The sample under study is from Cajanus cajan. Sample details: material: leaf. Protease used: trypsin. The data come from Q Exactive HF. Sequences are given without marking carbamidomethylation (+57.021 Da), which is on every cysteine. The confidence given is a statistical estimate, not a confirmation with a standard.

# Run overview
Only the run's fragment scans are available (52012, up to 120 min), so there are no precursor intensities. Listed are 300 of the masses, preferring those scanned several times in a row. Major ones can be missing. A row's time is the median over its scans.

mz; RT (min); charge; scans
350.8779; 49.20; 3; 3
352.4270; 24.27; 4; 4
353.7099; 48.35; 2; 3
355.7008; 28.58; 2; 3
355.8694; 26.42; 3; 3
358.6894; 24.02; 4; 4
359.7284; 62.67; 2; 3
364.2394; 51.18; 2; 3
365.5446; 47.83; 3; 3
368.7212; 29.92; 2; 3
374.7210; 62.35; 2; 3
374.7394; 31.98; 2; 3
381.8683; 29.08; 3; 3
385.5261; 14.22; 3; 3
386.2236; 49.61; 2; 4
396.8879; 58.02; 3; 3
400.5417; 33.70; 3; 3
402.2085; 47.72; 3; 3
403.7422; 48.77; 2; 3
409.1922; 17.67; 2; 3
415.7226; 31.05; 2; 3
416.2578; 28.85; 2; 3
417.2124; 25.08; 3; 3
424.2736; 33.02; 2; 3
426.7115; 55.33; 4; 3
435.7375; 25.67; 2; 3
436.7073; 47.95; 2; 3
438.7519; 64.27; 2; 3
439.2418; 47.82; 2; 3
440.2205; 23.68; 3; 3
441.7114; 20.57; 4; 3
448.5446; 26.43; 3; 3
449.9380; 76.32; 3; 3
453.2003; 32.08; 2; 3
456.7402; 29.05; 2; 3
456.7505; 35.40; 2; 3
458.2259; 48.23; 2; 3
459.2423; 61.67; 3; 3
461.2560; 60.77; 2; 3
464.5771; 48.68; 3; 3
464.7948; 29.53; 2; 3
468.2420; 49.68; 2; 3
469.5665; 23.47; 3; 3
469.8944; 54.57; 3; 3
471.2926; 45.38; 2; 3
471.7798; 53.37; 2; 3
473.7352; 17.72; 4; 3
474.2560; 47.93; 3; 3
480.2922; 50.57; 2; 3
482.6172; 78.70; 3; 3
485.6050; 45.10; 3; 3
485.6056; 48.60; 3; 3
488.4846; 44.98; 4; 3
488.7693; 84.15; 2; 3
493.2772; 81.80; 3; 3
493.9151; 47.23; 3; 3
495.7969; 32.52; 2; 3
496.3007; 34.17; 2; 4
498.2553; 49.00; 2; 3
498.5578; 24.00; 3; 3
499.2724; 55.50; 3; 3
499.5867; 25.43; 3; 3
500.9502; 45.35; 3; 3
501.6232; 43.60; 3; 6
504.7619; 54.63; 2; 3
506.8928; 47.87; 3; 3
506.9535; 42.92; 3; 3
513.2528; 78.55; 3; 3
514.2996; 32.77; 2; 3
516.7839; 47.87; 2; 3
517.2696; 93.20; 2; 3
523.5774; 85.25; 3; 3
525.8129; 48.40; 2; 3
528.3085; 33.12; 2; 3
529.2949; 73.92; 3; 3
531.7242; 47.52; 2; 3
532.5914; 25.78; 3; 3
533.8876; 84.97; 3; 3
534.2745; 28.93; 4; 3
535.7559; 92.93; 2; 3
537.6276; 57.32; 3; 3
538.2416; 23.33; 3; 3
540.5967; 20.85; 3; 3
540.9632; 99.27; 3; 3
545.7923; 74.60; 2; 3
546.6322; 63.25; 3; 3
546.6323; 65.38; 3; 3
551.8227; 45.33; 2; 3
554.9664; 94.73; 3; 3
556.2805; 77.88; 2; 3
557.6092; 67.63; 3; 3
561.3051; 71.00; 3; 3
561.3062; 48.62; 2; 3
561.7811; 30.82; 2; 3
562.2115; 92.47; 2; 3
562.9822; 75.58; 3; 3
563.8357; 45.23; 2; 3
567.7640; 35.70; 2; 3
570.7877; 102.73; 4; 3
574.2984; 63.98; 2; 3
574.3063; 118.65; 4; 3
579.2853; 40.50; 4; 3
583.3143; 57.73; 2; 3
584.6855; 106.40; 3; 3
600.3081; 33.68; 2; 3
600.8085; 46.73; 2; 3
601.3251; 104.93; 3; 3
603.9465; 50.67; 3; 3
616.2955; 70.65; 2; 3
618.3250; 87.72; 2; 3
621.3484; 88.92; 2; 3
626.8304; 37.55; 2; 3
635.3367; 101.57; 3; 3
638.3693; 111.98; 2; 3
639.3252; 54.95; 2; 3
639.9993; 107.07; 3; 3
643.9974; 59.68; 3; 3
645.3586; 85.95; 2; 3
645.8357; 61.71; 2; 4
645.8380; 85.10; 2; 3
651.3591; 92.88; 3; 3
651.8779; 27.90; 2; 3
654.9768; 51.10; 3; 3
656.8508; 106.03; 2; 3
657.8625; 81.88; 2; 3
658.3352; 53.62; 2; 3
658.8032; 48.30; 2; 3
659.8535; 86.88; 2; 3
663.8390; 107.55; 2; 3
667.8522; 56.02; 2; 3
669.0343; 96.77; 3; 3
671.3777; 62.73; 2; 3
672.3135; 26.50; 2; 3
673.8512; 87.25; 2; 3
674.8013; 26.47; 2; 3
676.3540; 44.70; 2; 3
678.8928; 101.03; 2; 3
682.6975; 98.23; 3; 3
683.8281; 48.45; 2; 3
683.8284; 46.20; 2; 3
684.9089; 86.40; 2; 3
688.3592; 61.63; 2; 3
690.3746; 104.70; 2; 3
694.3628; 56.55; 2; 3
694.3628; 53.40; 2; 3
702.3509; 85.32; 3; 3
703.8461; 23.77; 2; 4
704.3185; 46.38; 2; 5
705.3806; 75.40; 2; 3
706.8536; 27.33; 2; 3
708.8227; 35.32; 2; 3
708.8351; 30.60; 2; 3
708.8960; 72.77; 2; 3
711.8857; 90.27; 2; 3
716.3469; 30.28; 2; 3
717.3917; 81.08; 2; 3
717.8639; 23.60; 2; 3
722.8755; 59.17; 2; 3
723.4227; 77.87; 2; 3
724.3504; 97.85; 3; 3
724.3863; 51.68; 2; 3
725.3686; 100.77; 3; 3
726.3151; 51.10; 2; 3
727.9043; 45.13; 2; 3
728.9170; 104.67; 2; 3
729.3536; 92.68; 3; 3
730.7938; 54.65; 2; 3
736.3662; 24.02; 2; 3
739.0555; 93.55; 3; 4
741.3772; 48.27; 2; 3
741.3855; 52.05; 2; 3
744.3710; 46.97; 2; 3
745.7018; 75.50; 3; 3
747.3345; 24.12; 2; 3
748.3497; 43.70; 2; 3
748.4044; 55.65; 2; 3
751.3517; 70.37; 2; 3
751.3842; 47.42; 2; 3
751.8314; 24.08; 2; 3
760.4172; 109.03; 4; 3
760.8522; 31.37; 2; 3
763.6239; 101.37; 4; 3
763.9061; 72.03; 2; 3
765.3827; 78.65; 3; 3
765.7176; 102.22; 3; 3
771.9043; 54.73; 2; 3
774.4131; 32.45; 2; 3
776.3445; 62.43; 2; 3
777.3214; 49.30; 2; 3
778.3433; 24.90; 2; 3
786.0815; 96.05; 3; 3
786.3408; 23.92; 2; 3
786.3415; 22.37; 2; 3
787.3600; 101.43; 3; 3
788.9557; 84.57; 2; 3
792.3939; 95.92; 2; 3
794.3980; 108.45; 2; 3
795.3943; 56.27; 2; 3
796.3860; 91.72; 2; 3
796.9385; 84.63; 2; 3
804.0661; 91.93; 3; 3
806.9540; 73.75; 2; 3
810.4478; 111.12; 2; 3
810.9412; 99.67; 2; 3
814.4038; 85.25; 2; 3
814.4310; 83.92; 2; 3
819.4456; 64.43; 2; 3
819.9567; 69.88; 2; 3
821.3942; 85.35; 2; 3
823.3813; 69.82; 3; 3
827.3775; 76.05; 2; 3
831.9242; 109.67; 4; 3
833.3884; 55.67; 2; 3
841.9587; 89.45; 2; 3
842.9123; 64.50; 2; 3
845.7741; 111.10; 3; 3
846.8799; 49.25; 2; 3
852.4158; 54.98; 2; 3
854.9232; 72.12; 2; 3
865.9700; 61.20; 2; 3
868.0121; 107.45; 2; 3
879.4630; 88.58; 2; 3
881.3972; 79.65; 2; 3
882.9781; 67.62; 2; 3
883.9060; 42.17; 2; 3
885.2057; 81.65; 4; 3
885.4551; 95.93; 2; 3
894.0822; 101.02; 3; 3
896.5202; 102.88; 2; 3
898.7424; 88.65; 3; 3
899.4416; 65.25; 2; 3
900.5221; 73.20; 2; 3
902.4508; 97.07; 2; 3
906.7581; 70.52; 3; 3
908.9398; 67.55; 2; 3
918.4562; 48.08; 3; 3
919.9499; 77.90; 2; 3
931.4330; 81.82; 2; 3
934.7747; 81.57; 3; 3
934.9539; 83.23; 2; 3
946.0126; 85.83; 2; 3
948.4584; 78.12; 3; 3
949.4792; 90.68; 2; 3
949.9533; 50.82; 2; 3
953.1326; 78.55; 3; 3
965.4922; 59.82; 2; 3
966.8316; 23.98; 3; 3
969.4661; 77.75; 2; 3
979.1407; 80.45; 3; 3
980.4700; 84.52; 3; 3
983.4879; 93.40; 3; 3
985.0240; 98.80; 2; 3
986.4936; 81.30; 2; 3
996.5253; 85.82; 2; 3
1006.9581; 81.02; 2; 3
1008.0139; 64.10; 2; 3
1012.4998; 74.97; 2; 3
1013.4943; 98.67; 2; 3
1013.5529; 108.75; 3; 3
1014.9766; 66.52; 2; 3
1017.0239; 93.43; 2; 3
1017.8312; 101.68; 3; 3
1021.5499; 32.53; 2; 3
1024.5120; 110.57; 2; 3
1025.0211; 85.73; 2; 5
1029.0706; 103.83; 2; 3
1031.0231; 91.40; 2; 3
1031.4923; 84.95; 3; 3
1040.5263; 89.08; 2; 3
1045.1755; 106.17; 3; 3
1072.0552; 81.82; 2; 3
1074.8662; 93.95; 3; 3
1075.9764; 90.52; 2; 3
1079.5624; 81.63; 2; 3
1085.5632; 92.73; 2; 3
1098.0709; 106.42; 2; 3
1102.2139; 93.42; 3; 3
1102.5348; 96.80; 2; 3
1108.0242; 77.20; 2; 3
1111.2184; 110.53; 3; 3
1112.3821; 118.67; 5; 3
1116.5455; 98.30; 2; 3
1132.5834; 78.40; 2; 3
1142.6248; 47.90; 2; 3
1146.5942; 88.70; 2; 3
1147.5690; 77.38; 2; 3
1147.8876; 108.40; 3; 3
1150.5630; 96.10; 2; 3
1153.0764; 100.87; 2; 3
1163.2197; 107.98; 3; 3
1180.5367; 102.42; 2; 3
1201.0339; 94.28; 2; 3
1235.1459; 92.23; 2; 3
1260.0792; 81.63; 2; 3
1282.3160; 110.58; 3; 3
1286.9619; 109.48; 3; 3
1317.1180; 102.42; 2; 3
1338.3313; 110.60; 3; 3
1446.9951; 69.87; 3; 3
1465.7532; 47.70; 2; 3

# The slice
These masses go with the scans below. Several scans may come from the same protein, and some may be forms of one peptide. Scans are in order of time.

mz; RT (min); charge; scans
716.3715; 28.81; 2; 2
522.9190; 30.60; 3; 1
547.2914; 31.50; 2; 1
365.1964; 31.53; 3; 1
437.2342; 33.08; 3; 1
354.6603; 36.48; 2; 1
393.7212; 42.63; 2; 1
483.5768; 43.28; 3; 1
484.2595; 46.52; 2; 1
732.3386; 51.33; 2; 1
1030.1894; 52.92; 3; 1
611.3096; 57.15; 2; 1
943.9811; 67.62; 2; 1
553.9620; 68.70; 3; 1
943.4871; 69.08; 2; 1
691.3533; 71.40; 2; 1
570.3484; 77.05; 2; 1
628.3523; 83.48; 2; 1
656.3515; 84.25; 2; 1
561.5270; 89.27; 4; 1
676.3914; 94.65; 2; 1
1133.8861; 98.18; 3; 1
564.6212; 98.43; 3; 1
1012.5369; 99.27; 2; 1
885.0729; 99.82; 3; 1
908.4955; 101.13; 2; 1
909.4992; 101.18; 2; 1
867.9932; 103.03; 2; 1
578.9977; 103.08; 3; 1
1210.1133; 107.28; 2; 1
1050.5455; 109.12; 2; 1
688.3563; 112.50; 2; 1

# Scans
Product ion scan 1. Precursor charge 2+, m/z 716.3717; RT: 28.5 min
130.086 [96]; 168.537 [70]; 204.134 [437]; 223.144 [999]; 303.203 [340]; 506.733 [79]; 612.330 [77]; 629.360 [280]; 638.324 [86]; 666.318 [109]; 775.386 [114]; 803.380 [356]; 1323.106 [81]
Ranked matches:
  MVGKDSANRTPAGK, less likely
Interpreted peaks: y1-NH3+ (130.086) | y2+ (204.134) | b8+ (803.380)

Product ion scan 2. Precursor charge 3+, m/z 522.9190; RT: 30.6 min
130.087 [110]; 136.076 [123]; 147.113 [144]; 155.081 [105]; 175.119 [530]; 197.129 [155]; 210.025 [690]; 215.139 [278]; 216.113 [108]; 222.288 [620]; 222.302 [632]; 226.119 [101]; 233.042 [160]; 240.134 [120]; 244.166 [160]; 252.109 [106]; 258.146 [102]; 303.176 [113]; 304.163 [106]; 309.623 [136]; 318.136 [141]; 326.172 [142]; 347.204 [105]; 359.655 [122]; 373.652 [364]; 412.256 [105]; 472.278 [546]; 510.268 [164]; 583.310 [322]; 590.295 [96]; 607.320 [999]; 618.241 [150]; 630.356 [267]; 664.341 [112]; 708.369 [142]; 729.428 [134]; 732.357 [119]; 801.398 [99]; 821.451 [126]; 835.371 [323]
Ranked matches:
  NHDHNQLTPYTAR, almost certain
Interpreted peaks: imm Y (136.076) | y1+ (175.119) | b2+ (252.109) | y5++ (304.163) | b5++ (309.623) | y3+ (347.204) | b6++ (373.652) | y4+ (510.268) | y5-NH3+ (590.295) | y5+ (607.320) | b5+ (618.241) | y6+ (708.369) | y7+ (821.451)

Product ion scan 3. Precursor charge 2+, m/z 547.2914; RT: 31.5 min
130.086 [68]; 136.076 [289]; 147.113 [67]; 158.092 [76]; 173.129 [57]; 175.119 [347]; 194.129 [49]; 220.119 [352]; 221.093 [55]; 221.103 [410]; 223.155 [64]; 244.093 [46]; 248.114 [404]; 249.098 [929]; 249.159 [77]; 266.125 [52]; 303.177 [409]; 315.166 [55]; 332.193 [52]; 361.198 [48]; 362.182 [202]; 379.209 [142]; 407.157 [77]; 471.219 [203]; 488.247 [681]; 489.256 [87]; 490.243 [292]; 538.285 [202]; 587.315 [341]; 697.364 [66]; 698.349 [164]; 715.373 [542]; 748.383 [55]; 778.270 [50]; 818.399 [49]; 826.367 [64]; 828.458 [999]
Ranked matches:
  QHLQVPSER, almost certain
Interpreted peaks: y1-NH3+ (158.092) | y1+ (175.119) | b2-H2O+ (248.114) | b2-NH3+ (249.098) | b2+ (266.125) | b3-H2O+ (361.198) | b3-NH3+ (362.182) | b3+ (379.209) | y4-NH3+ (471.219) | y4+ (488.247) | b4-H2O+ (489.256) | b4-NH3+ (490.243) | parent-H2O++ (538.285) | y5+ (587.315) | y6-H2O+ (697.364) | y6-NH3+ (698.349) | y6+ (715.373) | y7+ (828.458)

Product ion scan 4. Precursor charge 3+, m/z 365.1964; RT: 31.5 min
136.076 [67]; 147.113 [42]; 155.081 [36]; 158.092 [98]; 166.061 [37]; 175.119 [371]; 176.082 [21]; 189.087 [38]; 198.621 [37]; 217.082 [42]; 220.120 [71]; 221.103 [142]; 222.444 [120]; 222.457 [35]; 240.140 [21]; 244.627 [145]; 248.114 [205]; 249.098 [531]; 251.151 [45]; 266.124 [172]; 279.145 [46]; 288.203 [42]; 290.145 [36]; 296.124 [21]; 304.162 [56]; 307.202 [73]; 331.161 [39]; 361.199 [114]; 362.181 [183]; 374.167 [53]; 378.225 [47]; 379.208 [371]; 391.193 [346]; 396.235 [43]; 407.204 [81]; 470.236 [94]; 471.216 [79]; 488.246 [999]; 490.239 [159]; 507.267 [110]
The same neutral mass as scan 3, at another charge and at about the same time. The peaks in common include that scan's b2+, b3+, y1+ and y4+.
Ranked matches:
  QHLQVPSER, almost certain
Interpreted peaks: y1-NH3+ (158.092) | y1+ (175.119) | int(SE-CO) (189.087) | int(SE) (217.082) | y4++ (244.627) | b2-H2O+ (248.114) | b2-NH3+ (249.098) | int(HL) (251.151) | b2+ (266.124) | y2+ (304.162) | b3-H2O+ (361.199) | b3-NH3+ (362.181) | y3-NH3+ (374.167) | b3+ (379.208) | y3+ (391.193) | y4-H2O+ (470.236) | y4-NH3+ (471.216) | y4+ (488.246) | b4-NH3+ (490.239) | b4+ (507.267)

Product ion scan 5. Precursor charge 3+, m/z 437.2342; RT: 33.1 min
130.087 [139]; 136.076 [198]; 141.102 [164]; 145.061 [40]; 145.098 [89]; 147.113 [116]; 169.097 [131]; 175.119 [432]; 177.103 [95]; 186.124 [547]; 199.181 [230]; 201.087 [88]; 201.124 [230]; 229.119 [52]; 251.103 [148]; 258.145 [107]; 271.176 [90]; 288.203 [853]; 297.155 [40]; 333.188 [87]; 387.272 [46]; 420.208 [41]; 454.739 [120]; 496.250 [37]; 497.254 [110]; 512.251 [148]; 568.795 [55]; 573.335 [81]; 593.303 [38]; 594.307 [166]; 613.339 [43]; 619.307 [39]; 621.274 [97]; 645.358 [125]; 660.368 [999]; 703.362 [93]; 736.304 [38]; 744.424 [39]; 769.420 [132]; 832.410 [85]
Ranked matches: unknown

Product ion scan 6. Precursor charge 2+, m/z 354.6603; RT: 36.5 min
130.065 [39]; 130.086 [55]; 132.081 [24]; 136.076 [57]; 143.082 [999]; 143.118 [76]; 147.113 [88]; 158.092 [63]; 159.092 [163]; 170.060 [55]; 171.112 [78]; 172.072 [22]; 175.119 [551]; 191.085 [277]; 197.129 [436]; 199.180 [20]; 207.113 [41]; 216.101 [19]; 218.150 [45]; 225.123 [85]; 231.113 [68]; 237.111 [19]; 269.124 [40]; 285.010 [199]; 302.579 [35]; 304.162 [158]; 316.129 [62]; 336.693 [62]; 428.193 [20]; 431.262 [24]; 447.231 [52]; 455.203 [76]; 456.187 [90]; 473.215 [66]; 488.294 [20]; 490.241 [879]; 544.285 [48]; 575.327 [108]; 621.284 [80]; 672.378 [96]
Ranked matches: no reliable match

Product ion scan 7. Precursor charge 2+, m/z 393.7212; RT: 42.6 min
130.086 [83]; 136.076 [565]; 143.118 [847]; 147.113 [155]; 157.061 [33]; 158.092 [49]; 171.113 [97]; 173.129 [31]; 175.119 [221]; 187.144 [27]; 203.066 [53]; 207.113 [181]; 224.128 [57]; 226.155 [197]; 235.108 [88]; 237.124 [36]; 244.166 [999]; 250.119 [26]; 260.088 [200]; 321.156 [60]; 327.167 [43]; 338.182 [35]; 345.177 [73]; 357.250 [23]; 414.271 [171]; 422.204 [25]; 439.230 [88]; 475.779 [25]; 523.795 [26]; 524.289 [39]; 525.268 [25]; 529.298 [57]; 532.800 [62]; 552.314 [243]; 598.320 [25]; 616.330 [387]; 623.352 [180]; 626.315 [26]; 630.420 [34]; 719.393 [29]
Ranked matches:
  GLSDGLPK, almost certain
Interpreted peaks: y1-NH3+ (130.086) | a2+ (143.118) | y1+ (147.113) | b2+ (171.113) | int(SD) (203.066) | y2-H2O+ (226.155) | y2+ (244.166) | int(SDG) (260.088) | y3+ (357.250) | y4+ (414.271) | b6-H2O+ (525.268) | y5+ (529.298) | y6-H2O+ (598.320) | y6+ (616.330)

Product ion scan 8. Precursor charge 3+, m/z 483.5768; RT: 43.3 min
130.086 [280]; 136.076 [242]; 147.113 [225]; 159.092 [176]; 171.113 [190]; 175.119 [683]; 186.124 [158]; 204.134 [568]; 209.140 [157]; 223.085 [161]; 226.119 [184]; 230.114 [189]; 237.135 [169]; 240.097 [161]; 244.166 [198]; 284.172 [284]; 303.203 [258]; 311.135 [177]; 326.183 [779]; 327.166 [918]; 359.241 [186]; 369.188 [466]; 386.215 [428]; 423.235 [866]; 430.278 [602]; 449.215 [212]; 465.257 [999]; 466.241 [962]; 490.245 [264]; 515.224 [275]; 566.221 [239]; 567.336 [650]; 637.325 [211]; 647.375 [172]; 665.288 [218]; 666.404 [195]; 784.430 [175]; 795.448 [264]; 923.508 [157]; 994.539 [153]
Ranked matches: unknown

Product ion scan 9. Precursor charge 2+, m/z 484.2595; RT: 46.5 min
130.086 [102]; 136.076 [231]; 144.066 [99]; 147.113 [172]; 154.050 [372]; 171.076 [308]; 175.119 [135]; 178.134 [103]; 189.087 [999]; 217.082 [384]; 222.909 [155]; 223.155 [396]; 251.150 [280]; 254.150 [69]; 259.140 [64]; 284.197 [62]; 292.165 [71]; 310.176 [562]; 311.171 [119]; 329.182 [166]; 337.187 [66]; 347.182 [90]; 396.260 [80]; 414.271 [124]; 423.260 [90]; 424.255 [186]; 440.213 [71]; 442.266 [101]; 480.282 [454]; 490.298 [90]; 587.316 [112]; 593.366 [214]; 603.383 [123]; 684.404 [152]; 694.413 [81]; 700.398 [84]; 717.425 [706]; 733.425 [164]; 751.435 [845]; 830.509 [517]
Ranked matches:
  SEGTLGLYK, almost certain
Interpreted peaks: y1-NH3+ (130.086) | imm Y (136.076) | y1+ (147.113) | a2+ (189.087) | b2+ (217.082) | int(LGL) (284.197) | y2-H2O+ (292.165) | y2+ (310.176) | int(GTLG) (329.182) | y3+ (423.260) | y4+ (480.282) | y5+ (593.366) | y6+ (694.413) | y7-H2O+ (733.425) | y7+ (751.435)
Probable co-eluting peptide: HLNITLTR (2+), giving y1+ (175.119) | b2+ (251.150) | y4+ (490.298) | y5+ (603.383) | y6+ (717.425) | y7+ (830.509)

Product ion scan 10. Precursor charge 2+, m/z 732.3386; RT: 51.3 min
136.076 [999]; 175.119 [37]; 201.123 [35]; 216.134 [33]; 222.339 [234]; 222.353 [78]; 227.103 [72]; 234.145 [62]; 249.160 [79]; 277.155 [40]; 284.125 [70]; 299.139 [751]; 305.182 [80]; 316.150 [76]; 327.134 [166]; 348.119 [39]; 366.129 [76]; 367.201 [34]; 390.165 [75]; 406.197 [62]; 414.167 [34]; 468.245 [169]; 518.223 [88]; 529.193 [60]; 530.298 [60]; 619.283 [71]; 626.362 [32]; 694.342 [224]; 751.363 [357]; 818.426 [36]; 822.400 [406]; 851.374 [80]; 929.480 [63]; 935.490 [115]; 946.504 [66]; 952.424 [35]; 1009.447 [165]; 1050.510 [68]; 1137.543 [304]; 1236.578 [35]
Ranked matches:
  YYSDIAGPEYASK, almost certain
Interpreted peaks: imm Y (136.076) | y2-H2O+ (216.134) | int(PE) (227.103) | y2+ (234.145) | int(GPE) (284.125) | a2+ (299.139) | y3+ (305.182) | int(SDI) (316.150) | b2+ (327.134) | int(YSD-H2O) (348.119) | int(YSD) (366.129) | int(PEY) (390.165) | b3+ (414.167) | y4+ (468.245) | b4+ (529.193) | y6+ (694.342) | y7+ (751.363) | y8+ (822.400) | y9+ (935.490) | y10+ (1050.510) | y11+ (1137.543)

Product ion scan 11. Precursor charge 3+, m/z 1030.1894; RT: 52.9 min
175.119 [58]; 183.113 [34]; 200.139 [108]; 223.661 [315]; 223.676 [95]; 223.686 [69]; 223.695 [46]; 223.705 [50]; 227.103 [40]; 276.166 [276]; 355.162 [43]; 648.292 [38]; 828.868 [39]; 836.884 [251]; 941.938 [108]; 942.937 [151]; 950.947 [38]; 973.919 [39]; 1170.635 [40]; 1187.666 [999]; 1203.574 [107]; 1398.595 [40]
Ranked matches: unidentified

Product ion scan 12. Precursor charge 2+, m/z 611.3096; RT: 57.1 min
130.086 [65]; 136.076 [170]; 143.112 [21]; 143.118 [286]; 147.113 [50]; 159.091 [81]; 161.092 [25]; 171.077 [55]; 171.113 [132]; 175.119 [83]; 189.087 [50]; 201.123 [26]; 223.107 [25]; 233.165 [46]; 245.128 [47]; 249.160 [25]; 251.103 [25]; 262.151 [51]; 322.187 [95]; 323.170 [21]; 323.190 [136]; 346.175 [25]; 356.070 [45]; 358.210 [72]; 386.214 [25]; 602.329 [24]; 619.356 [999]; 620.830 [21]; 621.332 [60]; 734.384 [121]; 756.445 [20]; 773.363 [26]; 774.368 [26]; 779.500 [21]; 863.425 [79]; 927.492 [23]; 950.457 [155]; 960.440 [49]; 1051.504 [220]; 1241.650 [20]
Ranked matches:
  AVTSEDPFISR, almost certain
Interpreted peaks: a2+ (143.118) | int(TS-CO) (161.092) | int(TS-H2O) (171.077) | b2+ (171.113) | y1+ (175.119) | int(TS) (189.087) | int(VT) (201.123) | int(PF) (245.128) | y2+ (262.151) | y3-NH3+ (358.210) | y5-NH3+ (602.329) | y5+ (619.356) | y6+ (734.384) | y7+ (863.425) | y8+ (950.457) | y9+ (1051.504)

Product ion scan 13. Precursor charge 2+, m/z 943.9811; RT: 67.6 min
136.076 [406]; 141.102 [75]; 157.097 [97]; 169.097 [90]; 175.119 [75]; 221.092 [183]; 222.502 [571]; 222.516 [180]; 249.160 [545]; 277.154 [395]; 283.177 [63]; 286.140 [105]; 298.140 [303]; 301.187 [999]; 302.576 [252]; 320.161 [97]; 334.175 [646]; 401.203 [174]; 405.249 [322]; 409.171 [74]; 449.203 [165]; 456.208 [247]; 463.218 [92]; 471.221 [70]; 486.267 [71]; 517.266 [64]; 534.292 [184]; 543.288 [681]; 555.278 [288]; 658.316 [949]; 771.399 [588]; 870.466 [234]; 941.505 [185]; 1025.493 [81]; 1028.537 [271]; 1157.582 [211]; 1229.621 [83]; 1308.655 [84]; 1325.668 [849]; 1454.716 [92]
Ranked matches:
  LYGVEPAESAVLN(deam)GGQPGK, almost certain
Interpreted peaks: imm Y (136.076) | int(PA-CO) (141.102) | int(GV) (157.097) | int(PA) (169.097) | int(YG) (221.092) | a2+ (249.160) | b2+ (277.154) | y3-H2O+ (283.177) | int(GVE) (286.140) | int(EPA) (298.140) | y3+ (301.187) | int(YGV) (320.161) | b3+ (334.175) | int(YGVE) (449.203) | int(PAESA) (456.208) | y5+ (486.267) | y6+ (543.288) | int(PAESAV) (555.278) | y7+ (658.316) | y8+ (771.399) | y9+ (870.466) | y10+ (941.505) | y11+ (1028.537) | y12+ (1157.582) | y14+ (1325.668) | y15+ (1454.716)

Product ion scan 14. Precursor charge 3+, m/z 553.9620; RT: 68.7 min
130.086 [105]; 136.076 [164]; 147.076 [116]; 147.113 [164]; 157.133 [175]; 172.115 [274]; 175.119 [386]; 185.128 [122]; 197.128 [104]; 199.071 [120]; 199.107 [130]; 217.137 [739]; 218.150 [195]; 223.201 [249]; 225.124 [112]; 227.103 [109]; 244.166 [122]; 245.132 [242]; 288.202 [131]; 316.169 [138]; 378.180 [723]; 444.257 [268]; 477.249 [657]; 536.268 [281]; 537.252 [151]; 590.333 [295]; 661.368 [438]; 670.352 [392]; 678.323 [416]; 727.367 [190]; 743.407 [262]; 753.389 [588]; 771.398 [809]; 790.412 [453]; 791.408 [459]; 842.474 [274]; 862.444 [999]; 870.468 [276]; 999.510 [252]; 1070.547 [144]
Ranked matches:
  SSLRPETVEALVCAK, almost certain
Interpreted peaks: y1-NH3+ (130.086) | a2+ (147.076) | y1+ (147.113) | int(AL-CO) (157.133) | int(AL) (185.128) | int(PE-CO) (199.107) | y2+ (218.150) | int(PE) (227.103) | y3+ (378.180) | b4+ (444.257) | y4+ (477.249) | y5+ (590.333) | y6+ (661.368) | b6+ (670.352) | y13++ (743.407) | b7-H2O+ (753.389) | b7+ (771.398) | y7+ (790.412) | y7+ isotope (791.408) | a8+ (842.474) | b8+ (870.468) | b9+ (999.510) | b10+ (1070.547)

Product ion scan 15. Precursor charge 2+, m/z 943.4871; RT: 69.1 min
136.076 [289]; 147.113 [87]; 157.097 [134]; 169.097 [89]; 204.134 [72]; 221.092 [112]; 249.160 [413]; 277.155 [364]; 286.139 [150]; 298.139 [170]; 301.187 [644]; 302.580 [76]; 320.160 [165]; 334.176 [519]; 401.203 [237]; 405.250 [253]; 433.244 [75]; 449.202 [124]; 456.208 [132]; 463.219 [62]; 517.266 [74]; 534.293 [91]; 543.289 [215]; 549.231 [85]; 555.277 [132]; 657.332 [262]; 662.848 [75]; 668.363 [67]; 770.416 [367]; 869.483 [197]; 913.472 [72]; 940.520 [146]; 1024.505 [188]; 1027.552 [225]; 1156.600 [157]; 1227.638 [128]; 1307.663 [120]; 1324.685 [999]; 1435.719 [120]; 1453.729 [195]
Against scan 13, this peptide measures about 0.99 Da lighter. Shared peaks include scan 13's b2+, b3+, y3+ and y6+. Shifted by that mass: scan 13's y7+ to 657.332, y8+ to 770.416, y9+ to 869.483, y10+ to 940.520, y11+ to 1027.552.
Ranked matches:
  LYGVEPAESAVLNGGQPGK, almost certain
Interpreted peaks: imm Y (136.076) | y1+ (147.113) | int(GV) (157.097) | int(PA) (169.097) | y2+ (204.134) | int(YG) (221.092) | a2+ (249.160) | b2+ (277.155) | int(GVE) (286.139) | int(EPA) (298.139) | y3+ (301.187) | int(YGV) (320.160) | b3+ (334.176) | a4+ (405.250) | b4+ (433.244) | int(YGVE) (449.202) | int(PAESA) (456.208) | y6+ (543.289) | int(PAESAV) (555.277) | y7+ (657.332) | y14++ (662.848) | y8+ (770.416) | y9+ (869.483) | y10+ (940.520) | y11+ (1027.552) | y12+ (1156.600) | y13+ (1227.638) | y14-NH3+ (1307.663) | y14+ (1324.685) | y15-H2O+ (1435.719) | y15+ (1453.729)

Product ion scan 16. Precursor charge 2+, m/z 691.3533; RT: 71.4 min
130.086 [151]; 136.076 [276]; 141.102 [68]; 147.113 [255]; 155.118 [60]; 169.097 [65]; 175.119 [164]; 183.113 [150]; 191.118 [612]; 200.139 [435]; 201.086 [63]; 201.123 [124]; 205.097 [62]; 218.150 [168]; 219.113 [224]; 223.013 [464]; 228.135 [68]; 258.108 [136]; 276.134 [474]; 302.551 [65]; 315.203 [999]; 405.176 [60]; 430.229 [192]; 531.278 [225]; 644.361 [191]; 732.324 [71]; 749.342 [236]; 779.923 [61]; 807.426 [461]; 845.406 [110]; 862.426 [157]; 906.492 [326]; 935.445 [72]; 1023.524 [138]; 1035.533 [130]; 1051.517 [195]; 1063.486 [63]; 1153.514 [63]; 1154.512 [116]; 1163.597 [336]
Ranked matches:
  AFGAEVYLTDPAK, almost certain
Interpreted peaks: y1-NH3+ (130.086) | imm Y (136.076) | int(PA-CO) (141.102) | y1+ (147.113) | int(PA) (169.097) | a2+ (191.118) | y2-H2O+ (200.139) | int(AE) (201.086) | y2-NH3+ (201.123) | int(FG) (205.097) | y2+ (218.150) | b2+ (219.113) | int(GAE) (258.108) | b3+ (276.134) | y3+ (315.203) | int(FGAE) (405.176) | y4+ (430.229) | y5+ (531.278) | y6+ (644.361) | y7+ (807.426) | y8+ (906.492) | y9+ (1035.533) | y11+ (1163.597)

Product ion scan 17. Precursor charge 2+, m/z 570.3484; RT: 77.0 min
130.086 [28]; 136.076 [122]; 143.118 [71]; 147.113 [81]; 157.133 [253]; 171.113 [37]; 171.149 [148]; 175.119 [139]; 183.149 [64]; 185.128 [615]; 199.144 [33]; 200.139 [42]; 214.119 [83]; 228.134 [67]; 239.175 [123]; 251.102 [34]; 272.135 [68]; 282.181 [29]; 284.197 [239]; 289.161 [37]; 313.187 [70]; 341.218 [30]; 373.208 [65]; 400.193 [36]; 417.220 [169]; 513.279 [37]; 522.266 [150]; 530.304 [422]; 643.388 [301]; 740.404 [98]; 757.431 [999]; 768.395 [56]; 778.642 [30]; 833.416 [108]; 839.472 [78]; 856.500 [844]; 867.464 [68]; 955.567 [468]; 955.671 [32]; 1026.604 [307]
Ranked matches:
  IAVVNLLQNR, almost certain
Interpreted peaks: int(AV-CO) (143.118) | a2+ (157.133) | int(AV) (171.113) | int(VV-CO) (171.149) | y1+ (175.119) | b2+ (185.128) | int(VV) (199.144) | int(NL-CO) (200.139) | int(VN) (214.119) | int(NL) (228.134) | y2-NH3+ (272.135) | b3+ (284.197) | y2+ (289.161) | int(VVN) (313.187) | int(NLL) (341.218) | y3-NH3+ (400.193) | y3+ (417.220) | y4-NH3+ (513.279) | y4+ (530.304) | y5+ (643.388) | y6-NH3+ (740.404) | y6+ (757.431) | y7-NH3+ (839.472) | y7+ (856.500) | y8+ (955.567) | y9+ (1026.604)

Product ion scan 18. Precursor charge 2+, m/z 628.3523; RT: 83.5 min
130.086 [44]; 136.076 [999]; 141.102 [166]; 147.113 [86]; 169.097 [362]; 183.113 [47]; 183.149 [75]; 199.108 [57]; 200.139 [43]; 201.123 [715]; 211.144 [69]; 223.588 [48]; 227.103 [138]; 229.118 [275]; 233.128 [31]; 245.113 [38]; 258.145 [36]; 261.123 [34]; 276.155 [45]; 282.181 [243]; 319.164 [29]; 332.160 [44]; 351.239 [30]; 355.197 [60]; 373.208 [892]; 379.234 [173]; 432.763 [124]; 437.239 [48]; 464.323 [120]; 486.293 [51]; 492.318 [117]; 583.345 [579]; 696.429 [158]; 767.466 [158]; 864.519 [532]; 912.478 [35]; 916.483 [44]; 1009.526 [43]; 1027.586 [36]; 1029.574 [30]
Ranked matches: no reliable match

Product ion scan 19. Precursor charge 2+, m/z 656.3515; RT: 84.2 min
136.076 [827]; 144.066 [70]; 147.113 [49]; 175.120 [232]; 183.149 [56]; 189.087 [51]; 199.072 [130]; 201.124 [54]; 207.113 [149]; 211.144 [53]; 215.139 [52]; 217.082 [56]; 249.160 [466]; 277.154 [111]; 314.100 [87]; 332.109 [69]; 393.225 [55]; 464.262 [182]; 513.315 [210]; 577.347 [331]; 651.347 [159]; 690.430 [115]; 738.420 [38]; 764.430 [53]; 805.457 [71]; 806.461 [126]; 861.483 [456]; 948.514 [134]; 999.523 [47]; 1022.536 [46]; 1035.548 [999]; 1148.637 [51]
Ranked matches:
  YLSSPLFESIR, almost certain
Interpreted peaks: imm Y (136.076) | y1+ (175.120) | int(PL-CO) (183.149) | int(ES-CO) (189.087) | int(ES-H2O) (199.072) | int(LS) (201.124) | int(PL) (211.144) | int(ES) (217.082) | a2+ (249.160) | b2+ (277.154) | y5+ (651.347) | y6+ (764.430) | y7+ (861.483) | y8+ (948.514) | y9+ (1035.548) | y10+ (1148.637)

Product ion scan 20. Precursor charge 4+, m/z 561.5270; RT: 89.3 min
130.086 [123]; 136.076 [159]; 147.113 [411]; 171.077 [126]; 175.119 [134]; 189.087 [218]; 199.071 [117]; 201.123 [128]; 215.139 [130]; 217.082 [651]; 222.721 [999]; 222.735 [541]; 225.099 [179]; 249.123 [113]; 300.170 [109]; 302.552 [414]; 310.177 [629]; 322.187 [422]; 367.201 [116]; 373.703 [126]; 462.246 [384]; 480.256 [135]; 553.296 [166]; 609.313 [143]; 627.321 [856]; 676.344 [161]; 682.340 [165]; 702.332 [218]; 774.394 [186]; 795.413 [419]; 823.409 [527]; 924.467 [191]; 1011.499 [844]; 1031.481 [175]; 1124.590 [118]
Ranked matches:
  ALHSAFFESEISELEKDYK, almost certain
Interpreted peaks: y1-NH3+ (130.086) | imm Y (136.076) | y1+ (147.113) | int(ES-CO) (189.087) | int(ES-H2O) (199.071) | int(IS) (201.123) | int(ES) (217.082) | int(HS) (225.099) | y2+ (310.177) | b3+ (322.187) | b5-H2O+ (462.246) | b5+ (480.256) | y4+ (553.296) | b6-H2O+ (609.313) | b6+ (627.321) | y5+ (682.340) | b7+ (774.394) | y7+ (924.467) | y8+ (1011.499) | y9+ (1124.590)

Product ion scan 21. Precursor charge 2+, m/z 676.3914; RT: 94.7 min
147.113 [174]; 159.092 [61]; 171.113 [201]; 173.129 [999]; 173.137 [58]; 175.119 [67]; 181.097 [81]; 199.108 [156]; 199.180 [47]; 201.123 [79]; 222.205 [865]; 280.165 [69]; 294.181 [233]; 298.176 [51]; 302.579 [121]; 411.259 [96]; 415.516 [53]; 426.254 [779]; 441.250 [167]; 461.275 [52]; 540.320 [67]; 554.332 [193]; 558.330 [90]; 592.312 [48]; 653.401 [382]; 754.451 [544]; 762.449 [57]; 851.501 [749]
Ranked matches: unassigned

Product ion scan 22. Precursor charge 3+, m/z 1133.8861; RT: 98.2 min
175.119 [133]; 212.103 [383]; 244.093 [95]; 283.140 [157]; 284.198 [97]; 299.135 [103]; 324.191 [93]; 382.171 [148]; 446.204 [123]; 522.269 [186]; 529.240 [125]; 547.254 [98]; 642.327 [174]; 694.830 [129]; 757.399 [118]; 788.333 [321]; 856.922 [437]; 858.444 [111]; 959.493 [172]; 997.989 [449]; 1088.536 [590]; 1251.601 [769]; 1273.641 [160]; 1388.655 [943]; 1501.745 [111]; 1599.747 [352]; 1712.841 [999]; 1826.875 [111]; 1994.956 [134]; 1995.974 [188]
Ranked matches:
  TPNSFLLNQFENPANPNIHYETTGPEIWR, highly likely
Interpreted peaks: y1+ (175.119) | int(PN) (212.103) | int(EN) (244.093) | int(NPA) (283.140) | int(PNS) (299.135) | b4-H2O+ (382.171) | int(PNSF) (446.204) | b5-H2O+ (529.240) | b5+ (547.254) | b6-H2O+ (642.327) | y11++ (694.830) | y6+ (757.399) | y14++ (856.922) | y7+ (858.444) | y8+ (959.493) | y17++ (997.989) | y9+ (1088.536) | y10+ (1251.601) | y11+ (1388.655) | y12+ (1501.745) | y14+ (1712.841) | y15+ (1826.875) | y17+ (1994.956) | y17+ isotope (1995.974)

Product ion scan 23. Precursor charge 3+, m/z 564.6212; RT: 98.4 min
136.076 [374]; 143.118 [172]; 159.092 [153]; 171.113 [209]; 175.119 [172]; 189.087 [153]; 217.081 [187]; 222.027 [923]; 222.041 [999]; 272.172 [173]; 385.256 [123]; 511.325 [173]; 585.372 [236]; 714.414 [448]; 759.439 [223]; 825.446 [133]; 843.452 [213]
Ranked matches:
  SELDQYLEESLLPR, almost certain
Interpreted peaks: imm Y (136.076) | y1+ (175.119) | a2+ (189.087) | b2+ (217.081) | y2+ (272.172) | y3+ (385.256) | y5+ (585.372) | y6+ (714.414) | y7-H2O+ (825.446) | y7+ (843.452)

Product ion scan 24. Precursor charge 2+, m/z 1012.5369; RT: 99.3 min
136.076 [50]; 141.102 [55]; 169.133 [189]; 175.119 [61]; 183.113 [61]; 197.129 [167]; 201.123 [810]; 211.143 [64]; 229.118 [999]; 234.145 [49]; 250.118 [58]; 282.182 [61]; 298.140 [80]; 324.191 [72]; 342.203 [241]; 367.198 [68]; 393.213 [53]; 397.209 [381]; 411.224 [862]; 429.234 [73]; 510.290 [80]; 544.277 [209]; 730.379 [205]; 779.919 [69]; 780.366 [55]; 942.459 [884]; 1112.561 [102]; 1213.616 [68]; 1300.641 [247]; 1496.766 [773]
Ranked matches:
  DILSVPVSTVAPDSVFYSK, almost certain
Interpreted peaks: imm Y (136.076) | int(VP-CO) (169.133) | int(VP) (197.129) | a2+ (201.123) | b2+ (229.118) | y2+ (234.145) | b3-H2O+ (324.191) | b3+ (342.203) | y3+ (397.209) | b4-H2O+ (411.224) | b4+ (429.234) | b5-H2O+ (510.290) | y4+ (544.277) | y6+ (730.379) | y8+ (942.459) | y10+ (1112.561) | y11+ (1213.616) | y12+ (1300.641) | y14+ (1496.766)

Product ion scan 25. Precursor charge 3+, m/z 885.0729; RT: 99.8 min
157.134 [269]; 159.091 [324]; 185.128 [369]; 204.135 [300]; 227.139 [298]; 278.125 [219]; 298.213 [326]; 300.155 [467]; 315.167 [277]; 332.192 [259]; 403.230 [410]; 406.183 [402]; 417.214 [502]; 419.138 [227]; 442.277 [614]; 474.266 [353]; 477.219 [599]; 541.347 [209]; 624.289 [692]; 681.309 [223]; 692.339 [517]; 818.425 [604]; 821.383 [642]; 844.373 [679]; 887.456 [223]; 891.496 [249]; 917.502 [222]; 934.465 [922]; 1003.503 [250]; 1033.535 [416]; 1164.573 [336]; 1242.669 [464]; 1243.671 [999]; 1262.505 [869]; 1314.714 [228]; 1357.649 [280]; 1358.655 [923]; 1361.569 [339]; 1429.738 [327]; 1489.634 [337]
Ranked matches: not identified

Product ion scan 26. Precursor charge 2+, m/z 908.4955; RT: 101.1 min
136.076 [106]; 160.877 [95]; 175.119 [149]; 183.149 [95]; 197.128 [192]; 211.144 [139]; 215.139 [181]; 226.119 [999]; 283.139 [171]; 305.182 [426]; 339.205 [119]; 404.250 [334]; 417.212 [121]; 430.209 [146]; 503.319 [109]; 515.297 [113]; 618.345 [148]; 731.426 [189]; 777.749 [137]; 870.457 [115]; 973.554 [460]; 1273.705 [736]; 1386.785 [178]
Ranked matches:
  FGPQISNVLELDVVTGK, almost certain
Interpreted peaks: int(PQ) (226.119) | int(GPQ) (283.139) | y3+ (305.182) | int(PQI) (339.205) | y4+ (404.250) | b4+ (430.209) | y5+ (503.319) | y6+ (618.345) | y7+ (731.426) | y9+ (973.554) | y12+ (1273.705) | y13+ (1386.785)

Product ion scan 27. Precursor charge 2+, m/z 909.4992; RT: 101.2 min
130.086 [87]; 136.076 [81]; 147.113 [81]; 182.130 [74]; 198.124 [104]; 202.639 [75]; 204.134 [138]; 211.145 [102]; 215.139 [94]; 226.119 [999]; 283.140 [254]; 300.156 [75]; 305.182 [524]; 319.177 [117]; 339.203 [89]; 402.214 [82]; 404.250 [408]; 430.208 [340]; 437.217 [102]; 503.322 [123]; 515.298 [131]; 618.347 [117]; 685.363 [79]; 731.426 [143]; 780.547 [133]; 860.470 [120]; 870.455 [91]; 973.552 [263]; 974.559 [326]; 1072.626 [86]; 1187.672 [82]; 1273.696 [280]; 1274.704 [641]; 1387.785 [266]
Ranked matches:
  FGPQISNVLELDVVTGK as its M+2 isotope, almost certain
Interpreted peaks: y1-NH3+ (130.086) | y1+ (147.113) | int(PQ-CO) (198.124) | y2+ (204.134) | int(PQ) (226.119) | int(GPQ) (283.140) | y3+ (305.182) | int(PQI) (339.203) | a4+ (402.214) | y4+ (404.250) | b4+ (430.208) | y5+ (503.322) | y6+ (618.347) | y7+ (731.426) | y8+ (860.470) | y9+ (973.552) | y9+ isotope (974.559) | y10+ (1072.626) | y12+ (1273.696) | y12+ isotope (1274.704)

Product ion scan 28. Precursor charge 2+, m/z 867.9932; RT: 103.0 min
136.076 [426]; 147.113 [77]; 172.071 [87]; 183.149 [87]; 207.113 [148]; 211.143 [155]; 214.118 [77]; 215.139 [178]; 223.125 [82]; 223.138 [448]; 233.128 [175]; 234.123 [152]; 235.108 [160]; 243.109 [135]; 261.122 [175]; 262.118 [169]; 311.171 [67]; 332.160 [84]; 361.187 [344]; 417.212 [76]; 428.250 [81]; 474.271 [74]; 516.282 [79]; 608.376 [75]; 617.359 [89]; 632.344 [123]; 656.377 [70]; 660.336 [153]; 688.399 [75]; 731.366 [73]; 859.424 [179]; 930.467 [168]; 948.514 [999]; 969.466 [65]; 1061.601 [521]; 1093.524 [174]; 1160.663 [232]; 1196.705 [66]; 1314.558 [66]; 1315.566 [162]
Ranked matches:
  LTVNFVLPYASQLAAK, almost certain
Interpreted peaks: imm Y (136.076) | y1+ (147.113) | int(LP-CO) (183.149) | int(YA-CO) (207.113) | int(LP) (211.143) | int(VN) (214.118) | b2+ (215.139) | int(PY-CO) (233.128) | int(NF-CO) (234.123) | int(YA) (235.108) | int(PY) (261.122) | int(NF) (262.118) | int(PYA) (332.160) | int(VNF) (361.187) | b4+ (428.250) | int(NFVL) (474.271) | y6+ (617.359) | b6-H2O+ (656.377) | int(PYASQL) (660.336) | y7+ (688.399) | y9+ (948.514) | y10+ (1061.601) | y11+ (1160.663)

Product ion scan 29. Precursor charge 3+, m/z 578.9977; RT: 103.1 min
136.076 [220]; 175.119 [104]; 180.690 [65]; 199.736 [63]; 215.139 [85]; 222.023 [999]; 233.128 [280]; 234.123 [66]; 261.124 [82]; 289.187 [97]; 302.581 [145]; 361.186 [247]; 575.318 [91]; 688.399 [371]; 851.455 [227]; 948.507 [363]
The same neutral mass as scan 28, in a different charge state and at about the same time. Recurring here: that scan's b2+, y7+ and y9+.
Ranked matches:
  LTVNFVLPYASQLAAK, highly likely
Interpreted peaks: imm Y (136.076) | b2+ (215.139) | int(PY-CO) (233.128) | int(PY) (261.124) | y3+ (289.187) | int(VNF) (361.186) | b5+ (575.318) | y7+ (688.399) | y8+ (851.455) | y9+ (948.507)

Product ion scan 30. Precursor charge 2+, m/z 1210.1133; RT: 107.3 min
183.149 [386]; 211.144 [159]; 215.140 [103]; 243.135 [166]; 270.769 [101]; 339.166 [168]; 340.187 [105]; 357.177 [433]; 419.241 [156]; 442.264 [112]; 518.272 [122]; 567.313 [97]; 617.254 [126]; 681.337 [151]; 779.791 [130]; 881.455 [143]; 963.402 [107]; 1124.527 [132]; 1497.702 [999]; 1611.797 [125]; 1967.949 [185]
Ranked matches:
  LEPLPTSALPFENESLYANWK, highly likely
Interpreted peaks: int(PL-CO) (183.149) | int(PL) (211.144) | a2+ (215.140) | b2+ (243.135) | b3+ (340.187) | int(PTSA) (357.177) | y4+ (518.272) | int(PLPTSA) (567.313) | int(PFENE) (617.254) | y5+ (681.337) | y7+ (881.455) | y12+ (1497.702)

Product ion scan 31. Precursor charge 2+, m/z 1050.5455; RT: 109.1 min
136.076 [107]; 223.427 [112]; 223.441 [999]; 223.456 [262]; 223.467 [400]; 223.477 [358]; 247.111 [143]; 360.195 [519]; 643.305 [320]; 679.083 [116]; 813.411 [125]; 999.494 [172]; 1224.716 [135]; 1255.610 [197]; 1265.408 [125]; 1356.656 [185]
Ranked matches:
  IVM(ox)IGTLTGAQWGIYDAFK, highly likely
Interpreted peaks: imm Y (136.076) | b3+ (360.195) | y5+ (643.305) | y7+ (813.411) | y8+ (999.494) | y11+ (1255.610) | y12+ (1356.656)

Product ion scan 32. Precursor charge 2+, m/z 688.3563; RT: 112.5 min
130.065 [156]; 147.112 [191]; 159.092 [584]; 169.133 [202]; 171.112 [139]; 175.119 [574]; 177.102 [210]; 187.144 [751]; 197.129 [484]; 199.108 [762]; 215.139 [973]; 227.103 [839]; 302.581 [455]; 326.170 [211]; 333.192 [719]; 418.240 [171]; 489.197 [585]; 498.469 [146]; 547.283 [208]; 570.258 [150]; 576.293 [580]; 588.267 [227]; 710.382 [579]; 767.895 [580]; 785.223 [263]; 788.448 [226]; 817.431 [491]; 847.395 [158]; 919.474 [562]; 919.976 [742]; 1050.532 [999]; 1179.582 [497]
Ranked matches:
  VPEFDVLGWWK, almost certain
Interpreted peaks: y1+ (147.112) | imm W (159.092) | a2+ (169.133) | b2+ (197.129) | b3+ (326.170) | y2+ (333.192) | int(PEFD) (489.197) | b5-H2O+ (570.258) | y4+ (576.293) | b5+ (588.267) | y6+ (788.448) | y8+ (1050.532) | y9+ (1179.582)

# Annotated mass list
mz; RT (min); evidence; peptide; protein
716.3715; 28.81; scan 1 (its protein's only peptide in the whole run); MVGKDSANRTPAGK (only a guess); Transmembrane protein (A0A151T634), if the peptide is right (rests on one peptide)
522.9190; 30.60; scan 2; NHDHNQLTPYTAR; AC transposase (A0A151QZC1)
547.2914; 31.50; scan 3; QHLQVPSER; AC transposase (A0A151QZC1)
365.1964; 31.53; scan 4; QHLQVPSER; AC transposase (A0A151QZC1)
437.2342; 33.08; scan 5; not assigned; -
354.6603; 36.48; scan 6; not assigned; -
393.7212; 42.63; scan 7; GLSDGLPK; Phosphate carrier protein, mitochondrial (A0A151T982)
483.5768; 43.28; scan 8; not assigned; -
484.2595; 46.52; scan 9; SEGTLGLYK; Phosphate carrier protein, mitochondrial (A0A151T982)
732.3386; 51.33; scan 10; YYSDIAGPEYASK; Phosphate carrier protein, mitochondrial (A0A151T982)
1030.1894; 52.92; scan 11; not assigned; -
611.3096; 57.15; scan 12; AVTSEDPFISR; AC transposase (A0A151QZC1)
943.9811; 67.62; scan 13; LYGVEPAESAVLN(deam)GGQPGK; Cysteine synthase (A0A151U531)
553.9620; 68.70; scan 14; SSLRPETVEALVCAK; a variant or close relative of AC transposase (A0A151QZC1)
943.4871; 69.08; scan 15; LYGVEPAESAVLNGGQPGK; Cysteine synthase (A0A151U531)
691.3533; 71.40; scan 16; AFGAEVYLTDPAK; Cysteine synthase (A0A151U531)
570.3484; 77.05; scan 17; IAVVNLLQNR; Aspartokinase (A0A151RYV5)
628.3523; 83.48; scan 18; not assigned; -
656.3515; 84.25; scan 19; YLSSPLFESIR; Cysteine synthase (A0A151U531)
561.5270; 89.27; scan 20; ALHSAFFESEISELEKDYK; Aspartokinase (A0A151RYV5)
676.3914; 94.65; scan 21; not assigned; -
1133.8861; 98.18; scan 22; TPNSFLLNQFENPANPNIHYETTGPEIWR; Cysteine synthase (A0A151U531)
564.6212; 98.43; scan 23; SELDQYLEESLLPR; AC transposase (A0A151QZC1)
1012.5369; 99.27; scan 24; DILSVPVSTVAPDSVFYSK; AC transposase (A0A151QZC1)
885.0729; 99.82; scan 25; not assigned; -
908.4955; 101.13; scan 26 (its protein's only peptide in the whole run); FGPQISNVLELDVVTGK; cytokinin dehydrogenase (A0A151TFD0) (rests on one peptide)
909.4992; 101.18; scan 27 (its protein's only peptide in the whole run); FGPQISNVLELDVVTGK as its M+2 isotope; cytokinin dehydrogenase (A0A151TFD0) (rests on one peptide)
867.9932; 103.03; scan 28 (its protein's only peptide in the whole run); LTVNFVLPYASQLAAK; Uncharacterized protein (A0A151RFH9) (rests on one peptide)
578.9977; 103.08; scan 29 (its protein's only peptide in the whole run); LTVNFVLPYASQLAAK; Uncharacterized protein (A0A151RFH9) (rests on one peptide)
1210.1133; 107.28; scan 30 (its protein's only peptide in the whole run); LEPLPTSALPFENESLYANWK; 30S ribosomal protein S1 isogeny A (A0A151S8I8) (rests on one peptide)
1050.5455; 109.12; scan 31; IVM(ox)IGTLTGAQWGIYDAFK; Phosphate carrier protein, mitochondrial (A0A151T982)
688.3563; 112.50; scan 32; VPEFDVLGWWK; AC transposase (A0A151QZC1)

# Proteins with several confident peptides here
- Scans 2, 3, 4, 12, 14, 23, 24 and 32: 7 peptides of AC transposase (KK1_043357, A0A151QZC1) or of its close relatives.
- Scans 7, 9, 10 and 31: 4 peptides of Phosphate carrier protein, mitochondrial (KK1_018143, A0A151T982). These scans cover residues 154-166, 206-213, 217-225 and 327-345 of its 371 residues.
- Scans 13, 15, 16, 19 and 22: 4 peptides of Cysteine synthase (KK1_007111, A0A151U531). These scans cover residues 103-115, 131-159, 194-212 and 294-304 of its 313 residues.
- Scans 17 and 20: 2 peptides of Aspartokinase (KK1_030583, A0A151RYV5). These scans cover residues 369-378 and 435-453 of its 460 residues.